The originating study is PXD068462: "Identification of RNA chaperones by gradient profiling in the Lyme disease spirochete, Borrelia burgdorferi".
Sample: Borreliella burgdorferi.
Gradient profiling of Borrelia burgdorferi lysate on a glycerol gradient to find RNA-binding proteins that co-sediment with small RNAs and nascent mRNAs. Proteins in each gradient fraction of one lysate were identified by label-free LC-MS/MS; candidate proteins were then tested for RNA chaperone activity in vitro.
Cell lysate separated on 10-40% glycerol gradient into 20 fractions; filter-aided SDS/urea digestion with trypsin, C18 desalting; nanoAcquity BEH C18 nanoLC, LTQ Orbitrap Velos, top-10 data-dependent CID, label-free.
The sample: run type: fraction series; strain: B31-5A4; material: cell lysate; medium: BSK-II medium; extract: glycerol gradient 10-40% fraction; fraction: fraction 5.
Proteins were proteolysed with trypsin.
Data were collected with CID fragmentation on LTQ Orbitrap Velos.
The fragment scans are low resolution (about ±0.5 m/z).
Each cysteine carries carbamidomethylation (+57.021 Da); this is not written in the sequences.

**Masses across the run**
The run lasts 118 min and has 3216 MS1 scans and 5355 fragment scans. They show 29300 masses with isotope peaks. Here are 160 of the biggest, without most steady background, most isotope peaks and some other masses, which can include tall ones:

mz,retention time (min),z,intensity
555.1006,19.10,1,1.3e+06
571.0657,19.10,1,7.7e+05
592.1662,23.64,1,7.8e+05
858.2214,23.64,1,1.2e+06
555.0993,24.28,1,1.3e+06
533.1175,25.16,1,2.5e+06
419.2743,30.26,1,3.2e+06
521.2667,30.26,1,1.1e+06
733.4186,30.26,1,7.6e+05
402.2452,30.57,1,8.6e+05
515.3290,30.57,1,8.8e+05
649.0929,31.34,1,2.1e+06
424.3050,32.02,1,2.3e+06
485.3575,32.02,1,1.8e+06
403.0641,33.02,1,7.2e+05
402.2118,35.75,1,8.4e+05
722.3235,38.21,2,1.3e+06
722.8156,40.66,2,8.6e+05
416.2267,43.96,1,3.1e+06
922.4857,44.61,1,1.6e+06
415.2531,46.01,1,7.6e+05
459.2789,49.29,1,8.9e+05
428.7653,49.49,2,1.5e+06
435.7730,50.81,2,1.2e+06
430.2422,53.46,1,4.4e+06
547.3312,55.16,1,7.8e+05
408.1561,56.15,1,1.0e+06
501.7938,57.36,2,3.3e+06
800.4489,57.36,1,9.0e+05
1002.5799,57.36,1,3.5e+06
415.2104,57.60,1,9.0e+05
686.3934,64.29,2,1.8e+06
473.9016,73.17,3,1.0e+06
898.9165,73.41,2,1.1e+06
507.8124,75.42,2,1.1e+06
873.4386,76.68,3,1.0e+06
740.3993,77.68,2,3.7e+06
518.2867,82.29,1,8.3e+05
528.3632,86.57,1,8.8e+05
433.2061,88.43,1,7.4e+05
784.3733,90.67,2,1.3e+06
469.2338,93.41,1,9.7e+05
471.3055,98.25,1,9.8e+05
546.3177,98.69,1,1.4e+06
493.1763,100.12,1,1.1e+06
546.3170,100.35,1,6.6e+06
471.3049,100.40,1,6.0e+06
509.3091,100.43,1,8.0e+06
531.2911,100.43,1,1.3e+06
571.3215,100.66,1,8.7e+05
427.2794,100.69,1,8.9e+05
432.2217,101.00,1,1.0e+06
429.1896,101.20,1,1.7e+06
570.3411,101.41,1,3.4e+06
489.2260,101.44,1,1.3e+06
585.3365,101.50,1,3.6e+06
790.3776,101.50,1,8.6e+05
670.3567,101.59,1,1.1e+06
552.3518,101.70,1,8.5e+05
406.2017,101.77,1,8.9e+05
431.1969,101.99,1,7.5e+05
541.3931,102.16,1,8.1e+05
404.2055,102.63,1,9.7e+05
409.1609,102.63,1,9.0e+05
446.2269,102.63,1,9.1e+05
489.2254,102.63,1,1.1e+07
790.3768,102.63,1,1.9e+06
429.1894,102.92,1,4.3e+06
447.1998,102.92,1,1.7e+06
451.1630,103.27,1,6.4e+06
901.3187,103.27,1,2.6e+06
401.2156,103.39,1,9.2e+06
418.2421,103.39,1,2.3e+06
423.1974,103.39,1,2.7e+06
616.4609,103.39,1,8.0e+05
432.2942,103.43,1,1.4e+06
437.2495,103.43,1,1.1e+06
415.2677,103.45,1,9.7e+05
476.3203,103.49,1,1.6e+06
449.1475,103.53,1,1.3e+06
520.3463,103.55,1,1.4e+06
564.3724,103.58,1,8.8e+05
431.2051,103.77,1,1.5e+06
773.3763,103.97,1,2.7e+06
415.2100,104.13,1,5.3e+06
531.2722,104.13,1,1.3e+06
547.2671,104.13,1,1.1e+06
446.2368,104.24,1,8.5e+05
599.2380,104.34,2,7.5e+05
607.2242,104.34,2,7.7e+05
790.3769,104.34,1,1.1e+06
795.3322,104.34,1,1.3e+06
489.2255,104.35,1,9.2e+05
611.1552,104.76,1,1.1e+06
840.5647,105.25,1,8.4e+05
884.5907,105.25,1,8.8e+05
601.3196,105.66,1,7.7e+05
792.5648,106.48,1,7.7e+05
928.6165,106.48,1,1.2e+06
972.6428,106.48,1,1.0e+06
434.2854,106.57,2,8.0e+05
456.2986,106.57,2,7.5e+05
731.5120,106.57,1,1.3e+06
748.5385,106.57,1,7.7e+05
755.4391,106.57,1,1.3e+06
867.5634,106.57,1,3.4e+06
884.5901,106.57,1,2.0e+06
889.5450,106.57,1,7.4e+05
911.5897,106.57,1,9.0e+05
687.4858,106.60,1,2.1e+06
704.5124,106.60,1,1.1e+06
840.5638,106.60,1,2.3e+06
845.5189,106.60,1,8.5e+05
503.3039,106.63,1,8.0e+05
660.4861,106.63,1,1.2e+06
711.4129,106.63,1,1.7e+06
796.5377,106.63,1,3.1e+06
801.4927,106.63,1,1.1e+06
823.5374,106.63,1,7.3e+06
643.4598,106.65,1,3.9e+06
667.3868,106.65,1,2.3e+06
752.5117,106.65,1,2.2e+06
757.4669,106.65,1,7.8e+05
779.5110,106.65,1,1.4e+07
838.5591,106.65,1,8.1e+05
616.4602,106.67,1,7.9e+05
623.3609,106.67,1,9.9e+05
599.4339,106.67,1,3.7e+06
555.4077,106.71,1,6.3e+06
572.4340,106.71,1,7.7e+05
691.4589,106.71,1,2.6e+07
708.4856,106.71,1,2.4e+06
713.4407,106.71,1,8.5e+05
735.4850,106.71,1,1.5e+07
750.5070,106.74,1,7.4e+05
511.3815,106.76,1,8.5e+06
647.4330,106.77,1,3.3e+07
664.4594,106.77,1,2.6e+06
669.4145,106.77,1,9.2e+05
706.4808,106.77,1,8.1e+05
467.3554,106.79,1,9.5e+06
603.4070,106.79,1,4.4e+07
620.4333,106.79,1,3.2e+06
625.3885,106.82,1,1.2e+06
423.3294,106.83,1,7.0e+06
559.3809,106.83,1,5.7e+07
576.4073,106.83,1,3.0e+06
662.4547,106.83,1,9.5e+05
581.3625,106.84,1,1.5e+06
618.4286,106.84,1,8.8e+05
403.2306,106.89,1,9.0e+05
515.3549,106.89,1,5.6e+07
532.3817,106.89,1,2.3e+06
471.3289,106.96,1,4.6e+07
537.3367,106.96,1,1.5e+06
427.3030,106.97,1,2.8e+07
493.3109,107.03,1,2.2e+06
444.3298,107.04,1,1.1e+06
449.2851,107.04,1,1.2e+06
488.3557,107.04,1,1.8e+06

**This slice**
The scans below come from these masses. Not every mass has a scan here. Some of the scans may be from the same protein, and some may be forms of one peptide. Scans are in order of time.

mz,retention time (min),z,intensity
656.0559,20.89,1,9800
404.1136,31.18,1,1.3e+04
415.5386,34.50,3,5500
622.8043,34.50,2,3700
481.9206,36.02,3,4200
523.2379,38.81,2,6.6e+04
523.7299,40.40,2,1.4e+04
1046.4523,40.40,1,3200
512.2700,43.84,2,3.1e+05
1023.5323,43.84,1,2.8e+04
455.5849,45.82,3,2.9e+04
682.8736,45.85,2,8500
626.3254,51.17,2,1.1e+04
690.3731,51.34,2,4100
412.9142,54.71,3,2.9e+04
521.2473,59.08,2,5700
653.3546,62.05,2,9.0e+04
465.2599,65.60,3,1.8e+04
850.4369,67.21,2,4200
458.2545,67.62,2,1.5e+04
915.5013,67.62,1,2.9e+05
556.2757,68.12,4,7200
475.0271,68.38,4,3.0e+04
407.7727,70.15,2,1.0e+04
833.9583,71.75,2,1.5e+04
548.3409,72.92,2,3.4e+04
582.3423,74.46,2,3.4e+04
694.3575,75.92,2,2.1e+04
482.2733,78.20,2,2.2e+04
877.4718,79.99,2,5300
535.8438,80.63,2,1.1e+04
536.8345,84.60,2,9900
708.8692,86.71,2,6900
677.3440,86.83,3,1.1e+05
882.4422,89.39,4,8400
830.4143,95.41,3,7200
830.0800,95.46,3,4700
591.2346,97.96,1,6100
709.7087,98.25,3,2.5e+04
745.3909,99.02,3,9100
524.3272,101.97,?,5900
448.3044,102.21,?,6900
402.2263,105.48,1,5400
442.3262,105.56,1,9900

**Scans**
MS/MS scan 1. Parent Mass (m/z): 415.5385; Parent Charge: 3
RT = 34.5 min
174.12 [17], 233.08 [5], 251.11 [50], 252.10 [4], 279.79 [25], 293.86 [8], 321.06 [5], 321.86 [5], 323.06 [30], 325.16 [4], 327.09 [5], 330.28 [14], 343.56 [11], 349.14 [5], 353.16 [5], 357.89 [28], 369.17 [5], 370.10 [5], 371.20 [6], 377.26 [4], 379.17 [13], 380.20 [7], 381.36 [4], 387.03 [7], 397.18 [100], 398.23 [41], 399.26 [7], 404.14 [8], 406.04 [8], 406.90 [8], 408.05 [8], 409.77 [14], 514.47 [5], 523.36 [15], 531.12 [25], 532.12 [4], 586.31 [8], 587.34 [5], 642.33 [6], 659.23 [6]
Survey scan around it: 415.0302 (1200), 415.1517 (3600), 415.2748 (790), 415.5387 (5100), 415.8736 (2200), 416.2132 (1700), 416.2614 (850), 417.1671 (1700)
Peak assignments: 293.86 b5(2+), 330.28 y6(2+) or y3, 357.89 b6(2+), 409.77 precursor-H2O(3+), 523.36 y9(2+), 531.12 y5, 532.12 y5 isotope, 586.31 b5, 659.23 y6
Likeliest peptide: AKSWIQNSHSS, probability 0.99

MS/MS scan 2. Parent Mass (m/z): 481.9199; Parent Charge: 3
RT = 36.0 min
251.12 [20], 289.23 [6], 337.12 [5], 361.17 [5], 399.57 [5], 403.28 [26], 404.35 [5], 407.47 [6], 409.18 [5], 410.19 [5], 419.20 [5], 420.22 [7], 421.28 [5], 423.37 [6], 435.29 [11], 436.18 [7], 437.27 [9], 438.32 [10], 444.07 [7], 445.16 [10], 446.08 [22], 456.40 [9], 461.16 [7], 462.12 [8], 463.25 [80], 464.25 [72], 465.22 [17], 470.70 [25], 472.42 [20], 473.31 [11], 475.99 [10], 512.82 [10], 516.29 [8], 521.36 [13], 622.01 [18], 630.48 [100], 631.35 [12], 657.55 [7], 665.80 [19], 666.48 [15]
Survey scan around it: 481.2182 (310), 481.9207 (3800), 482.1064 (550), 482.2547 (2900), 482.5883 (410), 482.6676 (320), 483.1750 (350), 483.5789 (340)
Peak assignments: 289.23 y2, 403.28 y3, 404.35 y3 isotope, 475.99 precursor-H2O(3+), 516.29 y4, 521.36 b9(2+), 630.48 y5 or y10(2+), 665.80 y11(2+)
Likeliest peptide: IACKNLNNINRN, probability 0.98

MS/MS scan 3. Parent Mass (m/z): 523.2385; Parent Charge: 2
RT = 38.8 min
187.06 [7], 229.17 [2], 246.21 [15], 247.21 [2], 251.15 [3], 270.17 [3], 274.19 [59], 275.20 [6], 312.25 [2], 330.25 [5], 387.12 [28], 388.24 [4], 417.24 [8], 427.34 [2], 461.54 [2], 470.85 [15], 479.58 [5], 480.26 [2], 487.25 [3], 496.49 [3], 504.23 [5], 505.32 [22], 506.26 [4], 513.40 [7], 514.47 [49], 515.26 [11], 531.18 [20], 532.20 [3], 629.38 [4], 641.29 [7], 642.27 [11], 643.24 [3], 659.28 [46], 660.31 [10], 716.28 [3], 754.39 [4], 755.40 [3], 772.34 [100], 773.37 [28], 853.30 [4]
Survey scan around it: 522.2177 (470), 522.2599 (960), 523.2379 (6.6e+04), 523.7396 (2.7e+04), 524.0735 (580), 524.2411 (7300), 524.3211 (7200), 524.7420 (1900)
Compared with scan 1, this peptide measures about 199.13 Da lighter. Recurring here: scan 1's y5 and y6. Shifted by that mass: that scan's b5 to 387.12 (b3 here).
Peak assignments: 246.21 a2, 274.19 b2, 387.12 b3, 388.24 b3 isotope, 417.24 y4, 470.85 b8(2+) or y8-H2O(2+), 487.25 a4, 514.47 precursor-H2O(2+), 531.18 y5, 532.20 y5 isotope, 629.38 b5, 641.29 y6-H2O, 642.27 y6-NH3, 643.24 y6-NH3 isotope, 659.28 y6, 660.31 y6 isotope, 716.28 b6, 754.39 y7-H2O, 772.34 y7, 773.37 y7 isotope, 853.30 b7
Likeliest peptide: SWIQNSHSS, probability 0.99

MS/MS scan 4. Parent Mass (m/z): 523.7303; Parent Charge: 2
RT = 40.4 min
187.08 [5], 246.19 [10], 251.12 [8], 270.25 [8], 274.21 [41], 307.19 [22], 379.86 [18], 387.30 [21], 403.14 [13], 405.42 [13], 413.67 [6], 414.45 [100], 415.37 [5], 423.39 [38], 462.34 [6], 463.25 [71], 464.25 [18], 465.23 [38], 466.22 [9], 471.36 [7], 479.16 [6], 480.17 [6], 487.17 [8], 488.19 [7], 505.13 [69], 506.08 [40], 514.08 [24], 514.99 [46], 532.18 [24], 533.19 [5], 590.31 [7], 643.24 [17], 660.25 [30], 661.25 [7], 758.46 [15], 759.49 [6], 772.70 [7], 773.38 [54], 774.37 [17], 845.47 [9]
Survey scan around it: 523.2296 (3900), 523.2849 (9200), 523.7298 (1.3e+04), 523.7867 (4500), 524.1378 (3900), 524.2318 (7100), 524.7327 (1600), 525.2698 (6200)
Peak assignments: 246.19 a2, 274.21 b2, 387.30 b3, 480.17 y8(2+), 514.99 precursor-H2O(2+), 532.18 y5, 533.19 y5 isotope, 643.24 y6-NH3, 660.25 y6, 661.25 y6 isotope, 773.38 y7, 774.37 y7 isotope
Likeliest peptide: SWIQN(deam)SHSS, probability 0.85

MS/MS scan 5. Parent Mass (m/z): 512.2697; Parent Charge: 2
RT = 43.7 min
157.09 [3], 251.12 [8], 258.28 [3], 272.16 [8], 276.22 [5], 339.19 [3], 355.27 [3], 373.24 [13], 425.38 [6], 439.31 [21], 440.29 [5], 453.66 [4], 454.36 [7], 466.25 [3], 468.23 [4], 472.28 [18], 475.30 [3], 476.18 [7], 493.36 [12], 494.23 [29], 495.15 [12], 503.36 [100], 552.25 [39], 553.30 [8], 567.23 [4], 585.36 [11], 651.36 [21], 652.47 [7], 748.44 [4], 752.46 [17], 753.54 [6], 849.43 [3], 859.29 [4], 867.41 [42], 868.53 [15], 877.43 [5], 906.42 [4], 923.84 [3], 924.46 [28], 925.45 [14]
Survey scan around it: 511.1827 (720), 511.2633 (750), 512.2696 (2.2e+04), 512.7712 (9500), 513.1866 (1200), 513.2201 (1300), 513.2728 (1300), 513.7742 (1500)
Peak assignments: 157.09 b2, 272.16 b3, 276.22 y2, 355.27 b4-H2O, 373.24 b4, 439.31 y3, 440.29 y3 isotope, 454.36 b5-H2O, 472.28 b5, 503.36 precursor-H2O(2+), 552.25 y4, 553.30 y4 isotope, 585.36 b6, 651.36 y5, 652.47 y5 isotope, 748.44 b7, 752.46 y6, 753.54 y6 isotope, 867.41 y7, 868.53 y7 isotope, 877.43 b8, 906.42 y8-H2O, 924.46 y8, 925.45 y8 isotope
Likeliest peptide: VGDTVLYEK, probability 0.99

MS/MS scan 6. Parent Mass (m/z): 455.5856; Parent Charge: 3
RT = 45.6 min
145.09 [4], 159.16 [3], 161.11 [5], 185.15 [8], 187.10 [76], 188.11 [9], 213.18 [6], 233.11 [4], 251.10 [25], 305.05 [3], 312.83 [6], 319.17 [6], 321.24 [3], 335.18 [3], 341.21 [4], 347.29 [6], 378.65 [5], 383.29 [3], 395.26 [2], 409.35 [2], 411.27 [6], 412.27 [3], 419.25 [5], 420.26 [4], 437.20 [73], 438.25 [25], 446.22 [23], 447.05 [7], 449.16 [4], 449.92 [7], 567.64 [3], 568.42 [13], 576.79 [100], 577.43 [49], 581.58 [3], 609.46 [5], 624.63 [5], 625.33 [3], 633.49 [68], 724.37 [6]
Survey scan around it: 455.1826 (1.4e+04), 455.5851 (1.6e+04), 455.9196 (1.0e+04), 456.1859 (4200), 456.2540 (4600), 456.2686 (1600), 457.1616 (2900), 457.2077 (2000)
Peak assignments: 185.15 a2, 213.18 b2, 321.24 b6(2+), 341.21 b3, 347.29 y3, 446.22 y4, 447.05 y4 isotope, 576.79 y10(2+), 609.46 y5, 633.49 y11(2+), 724.37 y6
Likeliest peptide: VLKDGQDYVISK, probability 0.99

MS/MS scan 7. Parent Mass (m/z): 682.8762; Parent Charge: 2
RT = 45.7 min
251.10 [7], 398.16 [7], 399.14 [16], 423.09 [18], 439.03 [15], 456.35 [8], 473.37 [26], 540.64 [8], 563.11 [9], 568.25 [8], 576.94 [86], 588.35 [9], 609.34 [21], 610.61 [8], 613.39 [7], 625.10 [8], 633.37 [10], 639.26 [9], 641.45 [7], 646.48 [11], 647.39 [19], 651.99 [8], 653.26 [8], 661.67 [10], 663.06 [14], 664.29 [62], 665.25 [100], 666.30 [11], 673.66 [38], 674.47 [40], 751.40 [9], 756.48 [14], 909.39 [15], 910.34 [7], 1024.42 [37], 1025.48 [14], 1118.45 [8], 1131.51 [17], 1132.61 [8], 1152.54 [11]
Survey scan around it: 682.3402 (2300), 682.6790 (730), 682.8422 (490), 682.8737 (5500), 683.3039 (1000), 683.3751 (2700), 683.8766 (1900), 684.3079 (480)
The same neutral mass as scan 6, in a different charge state and at about the same time. The peaks in common include scan 6's y5, y10(2+) and y11(2+).
Peak assignments: 456.35 b4, 576.94 y10(2+), 609.34 y5, 613.39 a6, 633.37 y11(2+), 641.45 b6, 673.66 precursor-H2O(2+), 756.48 b7, 909.39 y8, 910.34 y8 isotope, 1024.42 y9, 1025.48 y9 isotope, 1131.51 b10, 1132.61 b10 isotope, 1152.54 y10
Likeliest peptide: VLKDGQDYVISK, probability 0.99

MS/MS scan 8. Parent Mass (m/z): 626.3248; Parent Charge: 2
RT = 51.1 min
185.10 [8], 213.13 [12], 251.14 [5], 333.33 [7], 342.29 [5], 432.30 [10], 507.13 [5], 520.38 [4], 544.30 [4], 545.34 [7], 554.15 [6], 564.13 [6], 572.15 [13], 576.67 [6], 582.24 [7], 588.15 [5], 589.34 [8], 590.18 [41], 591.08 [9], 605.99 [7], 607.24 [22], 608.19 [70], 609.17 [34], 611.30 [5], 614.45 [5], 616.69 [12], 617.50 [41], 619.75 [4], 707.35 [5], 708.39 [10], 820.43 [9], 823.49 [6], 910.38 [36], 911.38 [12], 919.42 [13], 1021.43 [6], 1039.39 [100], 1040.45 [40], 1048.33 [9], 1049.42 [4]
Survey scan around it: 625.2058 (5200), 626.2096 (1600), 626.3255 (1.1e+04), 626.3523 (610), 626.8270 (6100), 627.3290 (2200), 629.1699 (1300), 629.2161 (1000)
Peak assignments: 185.10 a2, 213.13 b2, 333.33 y3, 342.29 b3, 432.30 y4, 520.38 y9(2+), 544.30 b5, 545.34 y5, 617.50 precursor-H2O(2+), 707.35 b6, 708.39 y6, 820.43 b7, 823.49 y7, 910.38 y8, 911.38 y8 isotope, 919.42 b8, 1021.43 y9-H2O, 1039.39 y9, 1040.45 y9 isotope, 1048.33 b9, 1049.42 b9 isotope
Likeliest peptide: VIESDYIVEGK, probability 0.99

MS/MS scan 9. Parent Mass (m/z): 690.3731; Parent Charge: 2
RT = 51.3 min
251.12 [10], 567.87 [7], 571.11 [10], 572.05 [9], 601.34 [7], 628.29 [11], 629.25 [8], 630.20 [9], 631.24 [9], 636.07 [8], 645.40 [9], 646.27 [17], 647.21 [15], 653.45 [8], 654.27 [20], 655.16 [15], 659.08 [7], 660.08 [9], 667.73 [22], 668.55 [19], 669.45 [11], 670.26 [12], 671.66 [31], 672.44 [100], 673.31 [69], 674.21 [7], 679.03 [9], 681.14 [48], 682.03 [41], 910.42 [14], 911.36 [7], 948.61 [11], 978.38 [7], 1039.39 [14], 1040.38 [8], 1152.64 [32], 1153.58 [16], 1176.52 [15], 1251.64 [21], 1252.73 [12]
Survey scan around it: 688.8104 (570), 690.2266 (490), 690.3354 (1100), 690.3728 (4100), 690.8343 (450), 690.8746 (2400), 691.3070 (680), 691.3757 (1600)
Against scan 8, this peptide measures about 128.10 Da heavier. Shared peaks include that scan's y8 and y9. Shifted by that mass: that scan's b5 to 672.44 (b6 here), b7 to 948.61 (b8 here), b9 to 1176.52 (b10 here).
Peak assignments: 567.87 y10-H2O(2+), 654.27 b6-H2O, 672.44 b6, 681.14 precursor-H2O(2+), 910.42 y8, 911.36 y8 isotope, 948.61 b8, 1039.39 y9, 1040.38 y9 isotope, 1152.64 y10, 1153.58 y10 isotope, 1176.52 b10, 1251.64 y11, 1252.73 y11 isotope
Likeliest peptide: KVIESDYIVEGK, probability 0.99

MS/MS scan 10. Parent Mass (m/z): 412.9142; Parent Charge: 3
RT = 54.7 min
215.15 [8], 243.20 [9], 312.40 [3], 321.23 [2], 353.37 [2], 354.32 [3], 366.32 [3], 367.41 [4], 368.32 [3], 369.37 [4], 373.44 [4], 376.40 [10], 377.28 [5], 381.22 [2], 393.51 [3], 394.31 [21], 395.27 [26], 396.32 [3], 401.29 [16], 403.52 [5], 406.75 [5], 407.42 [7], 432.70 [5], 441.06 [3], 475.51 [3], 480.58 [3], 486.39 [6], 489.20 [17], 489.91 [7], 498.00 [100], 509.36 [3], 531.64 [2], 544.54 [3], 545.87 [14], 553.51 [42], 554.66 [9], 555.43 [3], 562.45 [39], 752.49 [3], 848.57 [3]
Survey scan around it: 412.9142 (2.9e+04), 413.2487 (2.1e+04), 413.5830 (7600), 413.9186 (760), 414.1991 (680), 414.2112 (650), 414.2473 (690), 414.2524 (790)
Peak assignments: 215.15 a2, 312.40 y5(2+), 373.44 y3, 376.40 b6(2+), 441.06 y7(2+), 486.39 y4, 489.20 b8(2+) or y8-H2O(2+), 498.00 y8(2+), 545.87 b9(2+), 553.51 y9-H2O(2+), 562.45 y9(2+), 752.49 y6
Likeliest peptide: IENKEHLILK, probability 0.99

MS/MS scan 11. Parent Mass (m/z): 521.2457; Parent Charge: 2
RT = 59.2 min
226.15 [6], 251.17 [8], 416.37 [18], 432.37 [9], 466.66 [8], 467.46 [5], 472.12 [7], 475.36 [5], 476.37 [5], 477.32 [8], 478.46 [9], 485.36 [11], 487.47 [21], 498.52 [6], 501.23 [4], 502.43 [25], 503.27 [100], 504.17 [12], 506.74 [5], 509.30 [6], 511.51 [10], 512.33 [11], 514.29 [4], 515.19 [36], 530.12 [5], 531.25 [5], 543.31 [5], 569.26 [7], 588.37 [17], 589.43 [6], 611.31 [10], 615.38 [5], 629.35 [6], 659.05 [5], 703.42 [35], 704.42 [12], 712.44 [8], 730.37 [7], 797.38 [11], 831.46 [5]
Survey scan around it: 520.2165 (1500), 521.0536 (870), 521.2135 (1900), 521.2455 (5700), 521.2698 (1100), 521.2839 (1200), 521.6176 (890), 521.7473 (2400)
Peak assignments: 512.33 precursor-H2O(2+), 569.26 y4, 797.38 y6
Likeliest peptide: LMDIACYR, probability 0.90

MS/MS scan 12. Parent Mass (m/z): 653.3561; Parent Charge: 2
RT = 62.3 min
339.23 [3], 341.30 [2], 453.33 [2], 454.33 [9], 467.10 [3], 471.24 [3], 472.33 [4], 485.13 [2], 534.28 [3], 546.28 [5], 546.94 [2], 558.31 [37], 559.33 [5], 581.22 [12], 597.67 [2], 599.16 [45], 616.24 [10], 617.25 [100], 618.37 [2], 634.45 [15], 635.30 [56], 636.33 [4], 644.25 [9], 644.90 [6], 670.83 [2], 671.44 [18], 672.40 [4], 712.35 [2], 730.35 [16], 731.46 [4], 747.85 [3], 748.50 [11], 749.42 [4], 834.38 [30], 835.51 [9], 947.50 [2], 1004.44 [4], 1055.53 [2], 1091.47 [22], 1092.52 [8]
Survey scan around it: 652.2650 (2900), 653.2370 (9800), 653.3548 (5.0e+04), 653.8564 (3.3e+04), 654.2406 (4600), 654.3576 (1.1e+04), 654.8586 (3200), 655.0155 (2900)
Peak assignments: 341.30 b4-H2O, 454.33 b5-H2O, 472.33 b5, 546.28 y10(2+), 558.31 y5, 559.33 y5 isotope, 617.25 b6-H2O, 618.37 b6-H2O isotope, 635.30 b6, 636.33 b6 isotope, 644.25 precursor-H2O(2+), 671.44 y6, 672.40 y6 isotope, 730.35 b7-H2O, 731.46 b7-H2O isotope, 748.50 b7, 749.42 b7 isotope, 834.38 y7, 835.51 y7 isotope, 1004.44 y9, 1091.47 y10, 1092.52 y10 isotope
Likeliest peptide: TISGLYIPENAK, probability 0.99

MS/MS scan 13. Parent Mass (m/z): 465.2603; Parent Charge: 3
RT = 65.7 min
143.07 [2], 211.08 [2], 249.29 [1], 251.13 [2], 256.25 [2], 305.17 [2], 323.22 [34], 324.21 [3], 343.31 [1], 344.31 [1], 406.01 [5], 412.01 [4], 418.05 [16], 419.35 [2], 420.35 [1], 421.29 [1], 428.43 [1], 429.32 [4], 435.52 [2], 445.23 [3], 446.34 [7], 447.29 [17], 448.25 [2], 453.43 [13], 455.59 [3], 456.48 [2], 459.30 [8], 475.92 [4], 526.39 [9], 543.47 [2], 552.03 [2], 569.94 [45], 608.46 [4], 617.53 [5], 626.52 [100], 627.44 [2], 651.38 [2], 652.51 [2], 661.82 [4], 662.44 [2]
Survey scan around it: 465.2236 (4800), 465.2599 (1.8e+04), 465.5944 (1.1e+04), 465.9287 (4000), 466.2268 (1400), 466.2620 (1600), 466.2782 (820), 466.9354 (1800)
Peak assignments: 256.25 b3, 418.05 y10(3+), 419.35 y6(2+), 475.92 y7(2+), 526.39 y8(2+), 569.94 y9(2+), 626.52 y10(2+), 661.82 y11(2+)
Likeliest peptide: AALSTIEYLKER, probability 0.99

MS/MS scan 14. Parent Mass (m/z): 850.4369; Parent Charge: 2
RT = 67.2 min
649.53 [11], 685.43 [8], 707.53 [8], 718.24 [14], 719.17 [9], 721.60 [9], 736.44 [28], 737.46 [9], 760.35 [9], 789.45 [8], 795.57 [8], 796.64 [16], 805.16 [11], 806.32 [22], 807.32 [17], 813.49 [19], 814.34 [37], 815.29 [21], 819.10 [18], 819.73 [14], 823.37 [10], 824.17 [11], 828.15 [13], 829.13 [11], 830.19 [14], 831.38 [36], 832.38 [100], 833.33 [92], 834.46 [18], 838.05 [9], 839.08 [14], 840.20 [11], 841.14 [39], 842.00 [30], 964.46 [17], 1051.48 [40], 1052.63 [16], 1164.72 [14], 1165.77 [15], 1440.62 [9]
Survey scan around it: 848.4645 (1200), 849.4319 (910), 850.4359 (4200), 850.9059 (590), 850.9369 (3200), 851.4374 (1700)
Peak assignments: 649.53 b5, 718.24 b6-H2O or y7-H2O, 736.44 b6 or y7, 831.38 b7-H2O, 832.38 b7-NH3, 841.14 precursor-H2O(2+), 964.46 y9 or b8, 1051.48 y10, 1052.63 y10 isotope, 1164.72 y11, 1440.62 y13
Likeliest peptide: MKYILSIDQGTTSSR, probability 0.90

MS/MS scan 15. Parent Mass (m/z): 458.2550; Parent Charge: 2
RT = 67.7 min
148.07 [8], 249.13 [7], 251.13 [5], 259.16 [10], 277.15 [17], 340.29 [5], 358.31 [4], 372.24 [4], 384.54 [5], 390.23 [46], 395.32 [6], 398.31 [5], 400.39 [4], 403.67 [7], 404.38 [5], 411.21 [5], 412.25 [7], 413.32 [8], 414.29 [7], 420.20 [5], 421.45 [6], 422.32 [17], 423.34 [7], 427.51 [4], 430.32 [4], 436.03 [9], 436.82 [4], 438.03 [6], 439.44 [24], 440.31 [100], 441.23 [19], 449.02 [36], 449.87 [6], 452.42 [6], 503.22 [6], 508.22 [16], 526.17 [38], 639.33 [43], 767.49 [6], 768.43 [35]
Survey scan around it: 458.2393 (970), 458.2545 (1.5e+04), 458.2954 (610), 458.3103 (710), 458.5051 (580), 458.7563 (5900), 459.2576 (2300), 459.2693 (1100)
Peak assignments: 148.07 y1, 259.16 y2-H2O, 277.15 y2, 372.24 y3-H2O, 390.23 y3, 395.32 b4-H2O, 413.32 b4, 449.02 precursor-H2O(2+), 503.22 y4, 508.22 b5-H2O, 526.17 b5, 639.33 b6, 768.43 b7
Likeliest peptide: EIVAIIEE, probability 0.95

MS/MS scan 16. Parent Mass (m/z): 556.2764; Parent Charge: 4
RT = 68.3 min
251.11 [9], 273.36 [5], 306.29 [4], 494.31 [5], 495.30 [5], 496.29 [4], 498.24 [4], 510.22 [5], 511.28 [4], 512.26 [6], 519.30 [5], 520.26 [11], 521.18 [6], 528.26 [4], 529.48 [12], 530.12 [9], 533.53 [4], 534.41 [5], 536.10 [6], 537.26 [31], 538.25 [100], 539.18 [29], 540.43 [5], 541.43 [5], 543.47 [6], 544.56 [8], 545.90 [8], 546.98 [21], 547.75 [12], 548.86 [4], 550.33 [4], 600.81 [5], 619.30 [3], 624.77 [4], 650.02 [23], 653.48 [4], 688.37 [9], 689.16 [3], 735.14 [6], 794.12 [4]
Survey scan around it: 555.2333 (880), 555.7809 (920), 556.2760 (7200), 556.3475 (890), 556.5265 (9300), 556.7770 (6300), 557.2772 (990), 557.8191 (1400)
Peak assignments: 520.26 b4-NH3, 537.26 b4, 619.30 b5-NH3, 650.02 y17(3+), 688.37 y18(3+), 794.12 y14(2+)
Likeliest peptide: CDFNVPLKEGSISDDTRIR, probability 0.90

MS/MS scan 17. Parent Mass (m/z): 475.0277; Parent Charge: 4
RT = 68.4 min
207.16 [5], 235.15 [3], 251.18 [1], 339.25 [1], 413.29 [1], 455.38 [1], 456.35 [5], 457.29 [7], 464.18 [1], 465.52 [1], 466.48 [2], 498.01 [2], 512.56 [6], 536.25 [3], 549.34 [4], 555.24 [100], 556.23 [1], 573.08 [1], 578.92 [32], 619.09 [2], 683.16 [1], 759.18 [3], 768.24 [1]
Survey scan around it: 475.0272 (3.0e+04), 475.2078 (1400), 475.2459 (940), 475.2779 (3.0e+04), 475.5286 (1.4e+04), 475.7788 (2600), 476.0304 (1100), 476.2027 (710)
Peak assignments: 207.16 a2, 235.15 b2, 498.01 y8(2+), 512.56 y13(3+), 536.25 y14(3+), 555.24 y15(3+), 578.92 y16(3+), 759.18 y13-H2O(2+)
Likeliest peptide: YAGAAVKIENKEHLILK, probability 0.99

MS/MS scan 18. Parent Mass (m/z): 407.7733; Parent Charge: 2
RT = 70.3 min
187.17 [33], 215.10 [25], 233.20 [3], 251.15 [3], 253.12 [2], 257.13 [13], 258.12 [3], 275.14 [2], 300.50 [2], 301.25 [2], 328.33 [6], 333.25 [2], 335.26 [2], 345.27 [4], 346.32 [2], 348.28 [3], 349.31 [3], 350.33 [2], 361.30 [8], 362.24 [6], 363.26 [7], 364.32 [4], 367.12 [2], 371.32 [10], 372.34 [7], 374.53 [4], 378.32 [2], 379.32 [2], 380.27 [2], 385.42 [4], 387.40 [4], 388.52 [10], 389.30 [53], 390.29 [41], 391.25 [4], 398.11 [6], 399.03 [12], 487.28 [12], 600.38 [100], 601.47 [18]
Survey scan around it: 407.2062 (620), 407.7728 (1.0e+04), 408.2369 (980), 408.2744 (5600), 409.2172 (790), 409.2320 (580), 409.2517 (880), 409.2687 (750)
Peak assignments: 187.17 a2, 215.10 b2, 328.33 b3, 399.03 precursor-H2O(2+), 487.28 y4, 600.38 y5, 601.47 y5 isotope
Likeliest peptide: TLLLNIK, probability 0.70

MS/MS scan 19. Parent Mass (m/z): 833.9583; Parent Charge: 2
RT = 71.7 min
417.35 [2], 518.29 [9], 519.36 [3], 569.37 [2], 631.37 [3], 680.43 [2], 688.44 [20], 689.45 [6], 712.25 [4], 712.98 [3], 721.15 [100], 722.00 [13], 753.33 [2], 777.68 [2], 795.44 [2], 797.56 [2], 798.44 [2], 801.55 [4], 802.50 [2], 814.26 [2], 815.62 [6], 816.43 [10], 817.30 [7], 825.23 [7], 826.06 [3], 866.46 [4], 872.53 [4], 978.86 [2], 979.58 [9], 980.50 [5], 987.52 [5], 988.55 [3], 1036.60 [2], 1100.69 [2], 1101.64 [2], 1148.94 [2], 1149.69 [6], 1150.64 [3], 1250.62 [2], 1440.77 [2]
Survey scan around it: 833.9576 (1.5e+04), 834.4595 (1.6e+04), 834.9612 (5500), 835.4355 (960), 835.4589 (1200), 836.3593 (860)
Peak assignments: 417.35 y3, 518.29 y4, 519.36 y4 isotope, 631.37 y5, 680.43 b6, 688.44 y6, 689.45 y6 isotope, 721.15 y13(2+), 795.44 b7, 801.55 y7, 802.50 y7 isotope, 866.46 b8, 872.53 y8, 979.58 b9, 980.50 b9 isotope, 987.52 y9, 988.55 y9 isotope, 1036.60 b10, 1100.69 y10, 1101.64 y10 isotope, 1149.69 b11, 1150.64 b11 isotope, 1440.77 y13
Likeliest peptide: ILPNEIDAIGITNQR, probability 0.99

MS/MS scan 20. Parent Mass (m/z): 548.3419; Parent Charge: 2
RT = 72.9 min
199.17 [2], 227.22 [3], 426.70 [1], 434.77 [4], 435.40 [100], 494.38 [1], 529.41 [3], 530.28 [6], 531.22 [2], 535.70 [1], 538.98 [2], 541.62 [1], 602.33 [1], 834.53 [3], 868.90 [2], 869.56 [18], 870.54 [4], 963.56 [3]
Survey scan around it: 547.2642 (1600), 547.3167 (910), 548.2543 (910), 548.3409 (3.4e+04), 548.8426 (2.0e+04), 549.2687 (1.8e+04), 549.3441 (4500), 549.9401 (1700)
Peak assignments: 199.17 a2, 227.22 b2, 435.40 y8(2+), 494.38 b5, 834.53 b8, 869.56 y8, 870.54 y8 isotope, 963.56 b9
Likeliest peptide: ILPGIKVLEN, probability 0.90

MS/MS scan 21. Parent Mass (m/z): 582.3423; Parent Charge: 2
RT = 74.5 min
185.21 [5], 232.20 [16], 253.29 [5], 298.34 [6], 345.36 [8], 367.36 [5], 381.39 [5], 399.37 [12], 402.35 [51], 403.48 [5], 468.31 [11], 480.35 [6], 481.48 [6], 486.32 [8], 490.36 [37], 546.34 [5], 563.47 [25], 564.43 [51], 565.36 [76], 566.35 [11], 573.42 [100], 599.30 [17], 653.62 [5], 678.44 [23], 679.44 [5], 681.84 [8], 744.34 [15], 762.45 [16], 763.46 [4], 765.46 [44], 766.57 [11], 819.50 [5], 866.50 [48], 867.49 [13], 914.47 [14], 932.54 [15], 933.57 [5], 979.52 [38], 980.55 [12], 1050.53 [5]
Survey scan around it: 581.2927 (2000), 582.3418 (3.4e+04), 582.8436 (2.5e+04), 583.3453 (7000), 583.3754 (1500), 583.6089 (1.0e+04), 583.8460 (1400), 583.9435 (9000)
Peak assignments: 185.21 b2, 232.20 y2, 298.34 b3, 345.36 y3, 381.39 b4-H2O, 399.37 b4, 402.35 y4, 403.48 y4 isotope, 468.31 b5-H2O, 481.48 y9-H2O(2+), 486.32 b5, 490.36 y9(2+), 565.36 y5, 566.35 y5 isotope, 573.42 precursor-H2O(2+), 599.30 b6, 678.44 y6, 679.44 y6 isotope, 744.34 b7-H2O, 762.45 b7, 763.46 b7 isotope, 765.46 y7, 766.57 y7 isotope, 819.50 b8, 866.50 y8, 867.49 y8 isotope, 914.47 b9-H2O, 932.54 b9, 933.57 b9 isotope, 979.52 y9, 980.55 y9 isotope, 1050.53 y10
Likeliest peptide: IALTSIYGIGR, probability 0.99

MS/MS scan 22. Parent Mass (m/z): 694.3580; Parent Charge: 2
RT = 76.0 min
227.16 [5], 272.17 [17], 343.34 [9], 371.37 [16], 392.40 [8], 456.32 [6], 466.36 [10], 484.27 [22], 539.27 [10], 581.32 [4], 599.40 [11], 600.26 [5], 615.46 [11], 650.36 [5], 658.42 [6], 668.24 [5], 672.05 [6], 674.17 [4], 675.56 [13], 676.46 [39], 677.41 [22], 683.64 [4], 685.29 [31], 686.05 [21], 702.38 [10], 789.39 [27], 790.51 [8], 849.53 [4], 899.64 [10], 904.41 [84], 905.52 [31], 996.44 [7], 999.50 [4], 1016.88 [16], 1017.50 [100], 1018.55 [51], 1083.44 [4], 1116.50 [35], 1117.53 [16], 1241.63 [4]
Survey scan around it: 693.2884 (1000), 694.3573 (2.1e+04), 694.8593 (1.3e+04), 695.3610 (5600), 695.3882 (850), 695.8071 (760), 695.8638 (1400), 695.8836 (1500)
Peak assignments: 272.17 b3, 371.37 b4, 392.40 y4, 456.32 a5, 466.36 b5-H2O, 484.27 b5, 539.27 y5, 581.32 b6-H2O, 599.40 b6, 600.26 b6 isotope, 615.46 y11(2+), 658.42 a7, 668.24 b7-H2O, 685.29 precursor-H2O(2+), 702.38 y6, 789.39 y7, 790.51 y7 isotope, 849.53 b8, 904.41 y8, 905.52 y8 isotope, 996.44 b9, 999.50 y9-H2O, 1017.50 y9, 1018.55 y9 isotope, 1083.44 b10, 1116.50 y10, 1117.53 y10 isotope, 1241.63 b12
Likeliest peptide: TGLVLDSYFSGTK, probability 0.99

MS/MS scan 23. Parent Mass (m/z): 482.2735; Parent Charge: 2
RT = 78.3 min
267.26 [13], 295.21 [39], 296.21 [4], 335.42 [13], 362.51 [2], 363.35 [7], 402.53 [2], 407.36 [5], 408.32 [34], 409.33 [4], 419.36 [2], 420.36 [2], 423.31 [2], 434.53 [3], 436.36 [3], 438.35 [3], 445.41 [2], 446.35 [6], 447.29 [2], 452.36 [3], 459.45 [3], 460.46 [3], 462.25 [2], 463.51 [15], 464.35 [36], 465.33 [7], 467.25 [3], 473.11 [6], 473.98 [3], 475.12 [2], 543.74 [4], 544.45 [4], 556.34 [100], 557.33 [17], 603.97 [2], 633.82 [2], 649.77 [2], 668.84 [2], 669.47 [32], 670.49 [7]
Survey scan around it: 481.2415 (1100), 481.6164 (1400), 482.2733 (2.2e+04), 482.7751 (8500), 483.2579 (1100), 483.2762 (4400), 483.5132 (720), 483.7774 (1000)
Peak assignments: 267.26 a2, 295.21 b2, 335.42 y6(2+), 408.32 b3, 409.33 b3 isotope, 459.45 y4, 556.34 y5, 557.33 y5 isotope, 669.47 y6, 670.49 y6 isotope
Likeliest peptide: FFIPNLGR, probability 0.30

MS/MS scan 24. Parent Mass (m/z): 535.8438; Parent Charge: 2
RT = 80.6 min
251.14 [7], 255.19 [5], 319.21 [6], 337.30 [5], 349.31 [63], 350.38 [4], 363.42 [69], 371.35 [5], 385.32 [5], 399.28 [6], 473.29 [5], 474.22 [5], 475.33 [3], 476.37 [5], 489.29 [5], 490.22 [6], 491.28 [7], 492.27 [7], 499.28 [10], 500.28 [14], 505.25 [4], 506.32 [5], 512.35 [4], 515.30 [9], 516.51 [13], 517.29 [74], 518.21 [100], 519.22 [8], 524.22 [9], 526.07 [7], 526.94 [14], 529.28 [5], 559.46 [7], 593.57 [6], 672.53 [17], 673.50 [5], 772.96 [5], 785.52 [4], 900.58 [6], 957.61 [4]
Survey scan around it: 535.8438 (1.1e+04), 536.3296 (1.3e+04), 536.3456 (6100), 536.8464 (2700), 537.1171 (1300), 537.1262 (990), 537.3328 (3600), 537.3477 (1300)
Peak assignments: 371.35 a4, 399.28 b4, 512.35 b5, 526.94 precursor-H2O(2+), 559.46 y5, 672.53 y6, 673.50 y6 isotope, 785.52 y7, 900.58 y8, 957.61 y9
Likeliest peptide: IGDIITIVVK, probability 0.90

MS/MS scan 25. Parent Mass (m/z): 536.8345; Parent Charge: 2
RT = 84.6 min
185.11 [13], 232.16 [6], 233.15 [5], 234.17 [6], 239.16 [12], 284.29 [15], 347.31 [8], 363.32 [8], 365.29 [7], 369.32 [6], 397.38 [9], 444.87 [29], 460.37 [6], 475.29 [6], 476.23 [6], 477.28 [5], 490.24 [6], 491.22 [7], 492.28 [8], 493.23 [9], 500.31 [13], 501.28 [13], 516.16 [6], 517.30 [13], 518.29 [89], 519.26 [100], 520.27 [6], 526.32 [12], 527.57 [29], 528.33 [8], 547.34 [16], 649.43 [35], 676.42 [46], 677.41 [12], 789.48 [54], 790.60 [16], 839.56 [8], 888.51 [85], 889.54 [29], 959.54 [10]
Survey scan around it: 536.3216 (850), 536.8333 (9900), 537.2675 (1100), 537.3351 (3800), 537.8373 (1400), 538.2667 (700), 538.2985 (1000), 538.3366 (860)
Peak assignments: 185.11 b2, 234.17 y2, 284.29 b3, 347.31 y3, 369.32 a4, 397.38 b4, 444.87 y8(2+), 460.37 y4, 526.32 b5, 547.34 y5, 676.42 y6, 677.41 y6 isotope, 789.48 y7, 790.60 y7 isotope, 839.56 b8, 888.51 y8, 889.54 y8 isotope, 959.54 y9
Likeliest peptide: IAVLESLLSK, probability 0.99

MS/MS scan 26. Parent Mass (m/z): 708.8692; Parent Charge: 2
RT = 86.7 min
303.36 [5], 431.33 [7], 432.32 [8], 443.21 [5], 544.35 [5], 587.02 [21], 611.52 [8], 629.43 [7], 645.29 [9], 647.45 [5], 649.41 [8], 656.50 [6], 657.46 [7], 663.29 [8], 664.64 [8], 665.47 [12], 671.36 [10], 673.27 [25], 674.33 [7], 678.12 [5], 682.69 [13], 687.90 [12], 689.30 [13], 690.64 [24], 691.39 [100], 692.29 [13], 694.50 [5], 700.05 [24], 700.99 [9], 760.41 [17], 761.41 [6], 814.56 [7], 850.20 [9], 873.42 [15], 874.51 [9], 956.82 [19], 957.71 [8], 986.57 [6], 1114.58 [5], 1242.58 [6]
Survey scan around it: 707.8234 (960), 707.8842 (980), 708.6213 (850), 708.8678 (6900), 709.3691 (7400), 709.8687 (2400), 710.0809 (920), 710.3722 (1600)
Peak assignments: 303.36 y3, 431.33 b3, 432.32 y4, 544.35 b4, 587.02 y10(2+), 629.43 a5, 645.29 y6, 657.46 b5, 700.05 precursor-H2O(2+), 760.41 y7, 761.41 y7 isotope, 873.42 y8, 874.51 y8 isotope, 986.57 y9, 1114.58 b9, 1242.58 b11
Likeliest peptide: IMWILDNVEGAR, probability 0.99

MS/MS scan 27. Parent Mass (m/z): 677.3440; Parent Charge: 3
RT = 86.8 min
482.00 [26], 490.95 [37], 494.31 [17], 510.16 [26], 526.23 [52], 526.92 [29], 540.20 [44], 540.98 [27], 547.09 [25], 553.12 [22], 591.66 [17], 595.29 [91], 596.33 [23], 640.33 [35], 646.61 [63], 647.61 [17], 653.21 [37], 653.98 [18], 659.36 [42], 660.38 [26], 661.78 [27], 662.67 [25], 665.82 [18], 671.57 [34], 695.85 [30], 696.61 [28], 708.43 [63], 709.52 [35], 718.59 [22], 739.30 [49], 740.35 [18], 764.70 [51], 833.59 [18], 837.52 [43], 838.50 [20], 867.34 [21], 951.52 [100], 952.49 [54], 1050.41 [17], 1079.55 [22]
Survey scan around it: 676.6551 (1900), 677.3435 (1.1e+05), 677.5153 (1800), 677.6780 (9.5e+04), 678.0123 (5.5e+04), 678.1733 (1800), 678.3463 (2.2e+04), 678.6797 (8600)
Peak assignments: none
Likeliest peptide: unidentified

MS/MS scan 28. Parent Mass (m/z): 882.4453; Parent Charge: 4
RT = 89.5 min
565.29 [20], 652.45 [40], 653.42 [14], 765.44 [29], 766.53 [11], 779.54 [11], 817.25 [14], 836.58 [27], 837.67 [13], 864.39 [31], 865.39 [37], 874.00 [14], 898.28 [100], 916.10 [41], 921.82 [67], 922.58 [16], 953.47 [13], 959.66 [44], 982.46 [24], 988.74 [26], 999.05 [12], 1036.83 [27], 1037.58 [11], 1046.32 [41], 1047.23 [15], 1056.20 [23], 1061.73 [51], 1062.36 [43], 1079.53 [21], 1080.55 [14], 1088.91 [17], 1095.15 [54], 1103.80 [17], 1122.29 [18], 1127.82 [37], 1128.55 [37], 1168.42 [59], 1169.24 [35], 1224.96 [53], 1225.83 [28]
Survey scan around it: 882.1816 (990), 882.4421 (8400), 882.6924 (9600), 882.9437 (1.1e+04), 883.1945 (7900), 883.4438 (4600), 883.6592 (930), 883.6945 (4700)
Peak assignments: 565.29 y5, 652.45 y6, 653.42 y6 isotope, 765.44 y7, 836.58 y8, 837.67 y8 isotope, 898.28 y17(2+) or b9, 1046.32 b21(2+), 1061.73 b31(3+), 1079.53 y10, 1080.55 y10 isotope, 1103.80 b22(2+), 1127.82 b33(3+), 1168.42 b23(2+), 1224.96 b24(2+)
Likeliest peptide: TGVNMAKPVSYVFHGGSGSTIDEINEALSYGVVK, probability 0.90

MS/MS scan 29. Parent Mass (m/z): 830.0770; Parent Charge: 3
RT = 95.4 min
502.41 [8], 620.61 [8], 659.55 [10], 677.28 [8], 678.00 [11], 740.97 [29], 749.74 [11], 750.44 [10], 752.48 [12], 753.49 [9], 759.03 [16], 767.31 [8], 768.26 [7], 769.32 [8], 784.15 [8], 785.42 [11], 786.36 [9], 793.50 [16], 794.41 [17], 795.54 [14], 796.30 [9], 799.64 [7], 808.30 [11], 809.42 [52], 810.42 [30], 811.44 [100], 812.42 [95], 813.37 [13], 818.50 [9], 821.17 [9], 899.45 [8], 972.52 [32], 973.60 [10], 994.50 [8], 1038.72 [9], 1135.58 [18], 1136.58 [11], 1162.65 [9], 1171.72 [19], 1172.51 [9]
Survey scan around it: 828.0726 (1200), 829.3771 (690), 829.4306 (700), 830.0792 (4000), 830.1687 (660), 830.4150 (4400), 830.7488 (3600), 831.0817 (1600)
Peak assignments: 502.41 y4, 620.61 b11(2+), 677.28 b12(2+), 752.48 y6, 759.03 b13(2+), 809.42 y7, 810.42 y7 isotope, 899.45 b8, 972.52 y8, 973.60 y8 isotope, 1135.58 y9, 1136.58 y9 isotope, 1162.65 b20-H2O(2+), 1171.72 b20(2+)
Likeliest peptide: ALHELFSTPEDIYYGYSELLK, probability 0.90

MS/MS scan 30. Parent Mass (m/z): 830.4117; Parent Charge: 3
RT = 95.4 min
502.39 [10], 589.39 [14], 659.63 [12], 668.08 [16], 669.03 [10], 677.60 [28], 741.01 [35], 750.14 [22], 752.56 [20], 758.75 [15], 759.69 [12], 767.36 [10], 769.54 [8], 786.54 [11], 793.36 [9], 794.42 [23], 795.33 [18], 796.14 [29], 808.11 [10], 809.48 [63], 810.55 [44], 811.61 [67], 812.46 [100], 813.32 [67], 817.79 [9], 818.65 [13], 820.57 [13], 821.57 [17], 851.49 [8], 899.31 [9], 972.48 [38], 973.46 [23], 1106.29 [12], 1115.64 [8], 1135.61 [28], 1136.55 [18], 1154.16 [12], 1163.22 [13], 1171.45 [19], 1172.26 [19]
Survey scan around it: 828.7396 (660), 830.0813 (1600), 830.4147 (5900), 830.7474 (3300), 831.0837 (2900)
Peak assignments: 502.39 y4, 589.39 y5, 677.60 b12(2+), 750.14 b13-H2O(2+), 752.56 y6, 786.54 y13-H2O(2+), 809.48 y7, 972.48 y8, 973.46 y8 isotope, 1106.29 b19-H2O(2+), 1135.61 y9, 1136.55 y9 isotope, 1171.45 b20(2+)
Likeliest peptide: ALHELFSTPEDIYYGYSELLK picked at isotope +1, probability 0.90

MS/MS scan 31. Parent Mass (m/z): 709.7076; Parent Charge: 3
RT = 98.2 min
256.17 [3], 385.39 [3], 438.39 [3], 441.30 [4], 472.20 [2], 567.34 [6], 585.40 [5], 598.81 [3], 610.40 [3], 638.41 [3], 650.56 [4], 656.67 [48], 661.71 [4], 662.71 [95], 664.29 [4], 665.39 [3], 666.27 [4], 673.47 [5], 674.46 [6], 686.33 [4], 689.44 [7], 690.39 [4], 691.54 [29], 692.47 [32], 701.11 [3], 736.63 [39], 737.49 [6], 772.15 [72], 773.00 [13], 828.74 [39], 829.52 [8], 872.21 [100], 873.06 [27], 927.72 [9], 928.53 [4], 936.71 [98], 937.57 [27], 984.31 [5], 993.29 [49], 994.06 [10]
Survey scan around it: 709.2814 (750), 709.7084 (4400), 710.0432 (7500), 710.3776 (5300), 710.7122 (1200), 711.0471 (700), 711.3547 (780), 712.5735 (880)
Peak assignments: 256.17 b3, 385.39 b4, 472.20 b5, 567.34 b6-H2O, 585.40 b6, 598.81 y10(2+), 638.41 b7-H2O, 662.71 y11(2+) or y17(3+), 736.63 y12(2+), 772.15 y13(2+), 828.74 y14(2+), 872.21 y15(2+), 936.71 y16(2+), 993.29 y17(2+)
Likeliest peptide: AALESIAFQSFDILNTMKK, probability 0.90

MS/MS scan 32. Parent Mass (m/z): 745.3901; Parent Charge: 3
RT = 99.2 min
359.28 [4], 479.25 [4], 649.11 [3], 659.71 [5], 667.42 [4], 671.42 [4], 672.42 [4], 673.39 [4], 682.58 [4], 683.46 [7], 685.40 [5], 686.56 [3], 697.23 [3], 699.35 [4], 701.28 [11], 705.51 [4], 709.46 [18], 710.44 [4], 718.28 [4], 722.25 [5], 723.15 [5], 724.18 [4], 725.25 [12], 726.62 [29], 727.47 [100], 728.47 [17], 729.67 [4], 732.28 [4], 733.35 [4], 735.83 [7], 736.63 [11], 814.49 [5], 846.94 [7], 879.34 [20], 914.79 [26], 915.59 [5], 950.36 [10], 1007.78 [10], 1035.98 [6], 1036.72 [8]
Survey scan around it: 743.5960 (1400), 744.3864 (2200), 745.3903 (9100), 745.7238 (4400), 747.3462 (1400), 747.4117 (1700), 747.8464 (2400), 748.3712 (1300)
Peak assignments: 649.11 y11(2+), 705.51 y12(2+), 814.49 y14(2+), 879.34 y15(2+), 914.79 y16(2+), 950.36 y17(2+), 1007.78 y18(2+)
Likeliest peptide: YGDAAEM(ox)AILELVEKPLKVE, probability 0.90

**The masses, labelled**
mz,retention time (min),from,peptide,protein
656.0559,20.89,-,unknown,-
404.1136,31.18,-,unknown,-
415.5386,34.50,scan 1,AKSWIQNSHSS,glpK
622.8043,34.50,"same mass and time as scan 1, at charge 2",AKSWIQNSHSS,glpK
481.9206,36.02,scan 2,IACKNLNNINRN,fba
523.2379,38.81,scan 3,SWIQNSHSS,glpK
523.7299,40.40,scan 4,SWIQN(deam)SHSS,glpK
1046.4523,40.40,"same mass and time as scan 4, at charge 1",SWIQN(deam)SHSS,glpK
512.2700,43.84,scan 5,VGDTVLYEK,groES
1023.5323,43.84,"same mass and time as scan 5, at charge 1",VGDTVLYEK,groES
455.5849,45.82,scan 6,VLKDGQDYVISK,fba
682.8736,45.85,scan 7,VLKDGQDYVISK,fba
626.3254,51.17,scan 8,VIESDYIVEGK,rpsM
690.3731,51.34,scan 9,KVIESDYIVEGK,rpsM
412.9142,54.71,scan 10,IENKEHLILK,groES
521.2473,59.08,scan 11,LMDIACYR,rpsM
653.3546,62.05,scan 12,TISGLYIPENAK,groES
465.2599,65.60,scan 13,AALSTIEYLKER,pgk
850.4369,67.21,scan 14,MKYILSIDQGTTSSR,glpK
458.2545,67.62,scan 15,EIVAIIEE,groES
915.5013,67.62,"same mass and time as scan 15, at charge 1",EIVAIIEE,groES
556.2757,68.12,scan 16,CDFNVPLKEGSISDDTRIR,pgk
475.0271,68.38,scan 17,YAGAAVKIENKEHLILK,groES
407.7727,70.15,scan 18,TLLLNIK (uncertain),"glpK, if the peptide is right"
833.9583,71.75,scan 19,ILPNEIDAIGITNQR,glpK
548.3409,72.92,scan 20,ILPGIKVLEN,pgk
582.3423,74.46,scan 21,IALTSIYGIGR,rpsM
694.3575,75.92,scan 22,TGLVLDSYFSGTK,glpK
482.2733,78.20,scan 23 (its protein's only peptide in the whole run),FFIPNLGR (only a guess),"rpmB, if the peptide is right (rests on one peptide)"
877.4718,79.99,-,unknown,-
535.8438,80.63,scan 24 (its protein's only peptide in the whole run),IGDIITIVVK,rplN (rests on one peptide)
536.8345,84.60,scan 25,IAVLESLLSK,pgk
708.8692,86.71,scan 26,IMWILDNVEGAR,glpK
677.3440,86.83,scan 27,unknown,-
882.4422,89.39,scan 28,TGVNMAKPVSYVFHGGSGSTIDEINEALSYGVVK,fba
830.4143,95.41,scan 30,ALHELFSTPEDIYYGYSELLK picked at isotope +1,fba
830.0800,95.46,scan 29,ALHELFSTPEDIYYGYSELLK,fba
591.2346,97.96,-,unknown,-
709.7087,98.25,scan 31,AALESIAFQSFDILNTMKK,glpK
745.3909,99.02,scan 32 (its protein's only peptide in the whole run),YGDAAEM(ox)AILELVEKPLKVE,rplQ (rests on one peptide)
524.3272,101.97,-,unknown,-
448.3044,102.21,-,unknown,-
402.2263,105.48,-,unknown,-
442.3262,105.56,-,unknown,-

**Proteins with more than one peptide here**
- Scans 1, 3, 4, 14, 19, 22, 26 and 31: 7 peptides of Glycerol kinase (glpK, O51257). These scans cover residues 1-15, 67-81, 126-150, 376-394 and 491-501 of its 501 residues. Scan 18 may belong here too.
- Scans 2, 6, 7, 28, 29 and 30: 4 peptides of Fructose-bisphosphate aldolase (fba, O51401). These scans cover residues 191-211, 240-285 and 348-359 of its 359 residues.
- Scans 5, 10, 12, 15 and 17: 5 peptides of Co-chaperonin GroES (groES, O51683). These scans cover residues 22-33, 55-80 and 83-90 of its 90 residues.
- Scans 8, 9, 11 and 21: 4 peptides of Small ribosomal subunit protein uS13 (rpsM, O51453). These scans cover residues 17-27, 58-69 and 81-88 of its 125 residues.
- Scans 13, 16, 20 and 25: 4 peptides of Phosphoglycerate kinase (pgk, Q59181). These scans cover residues 21-51, 203-212 and 384-393 of its 393 residues.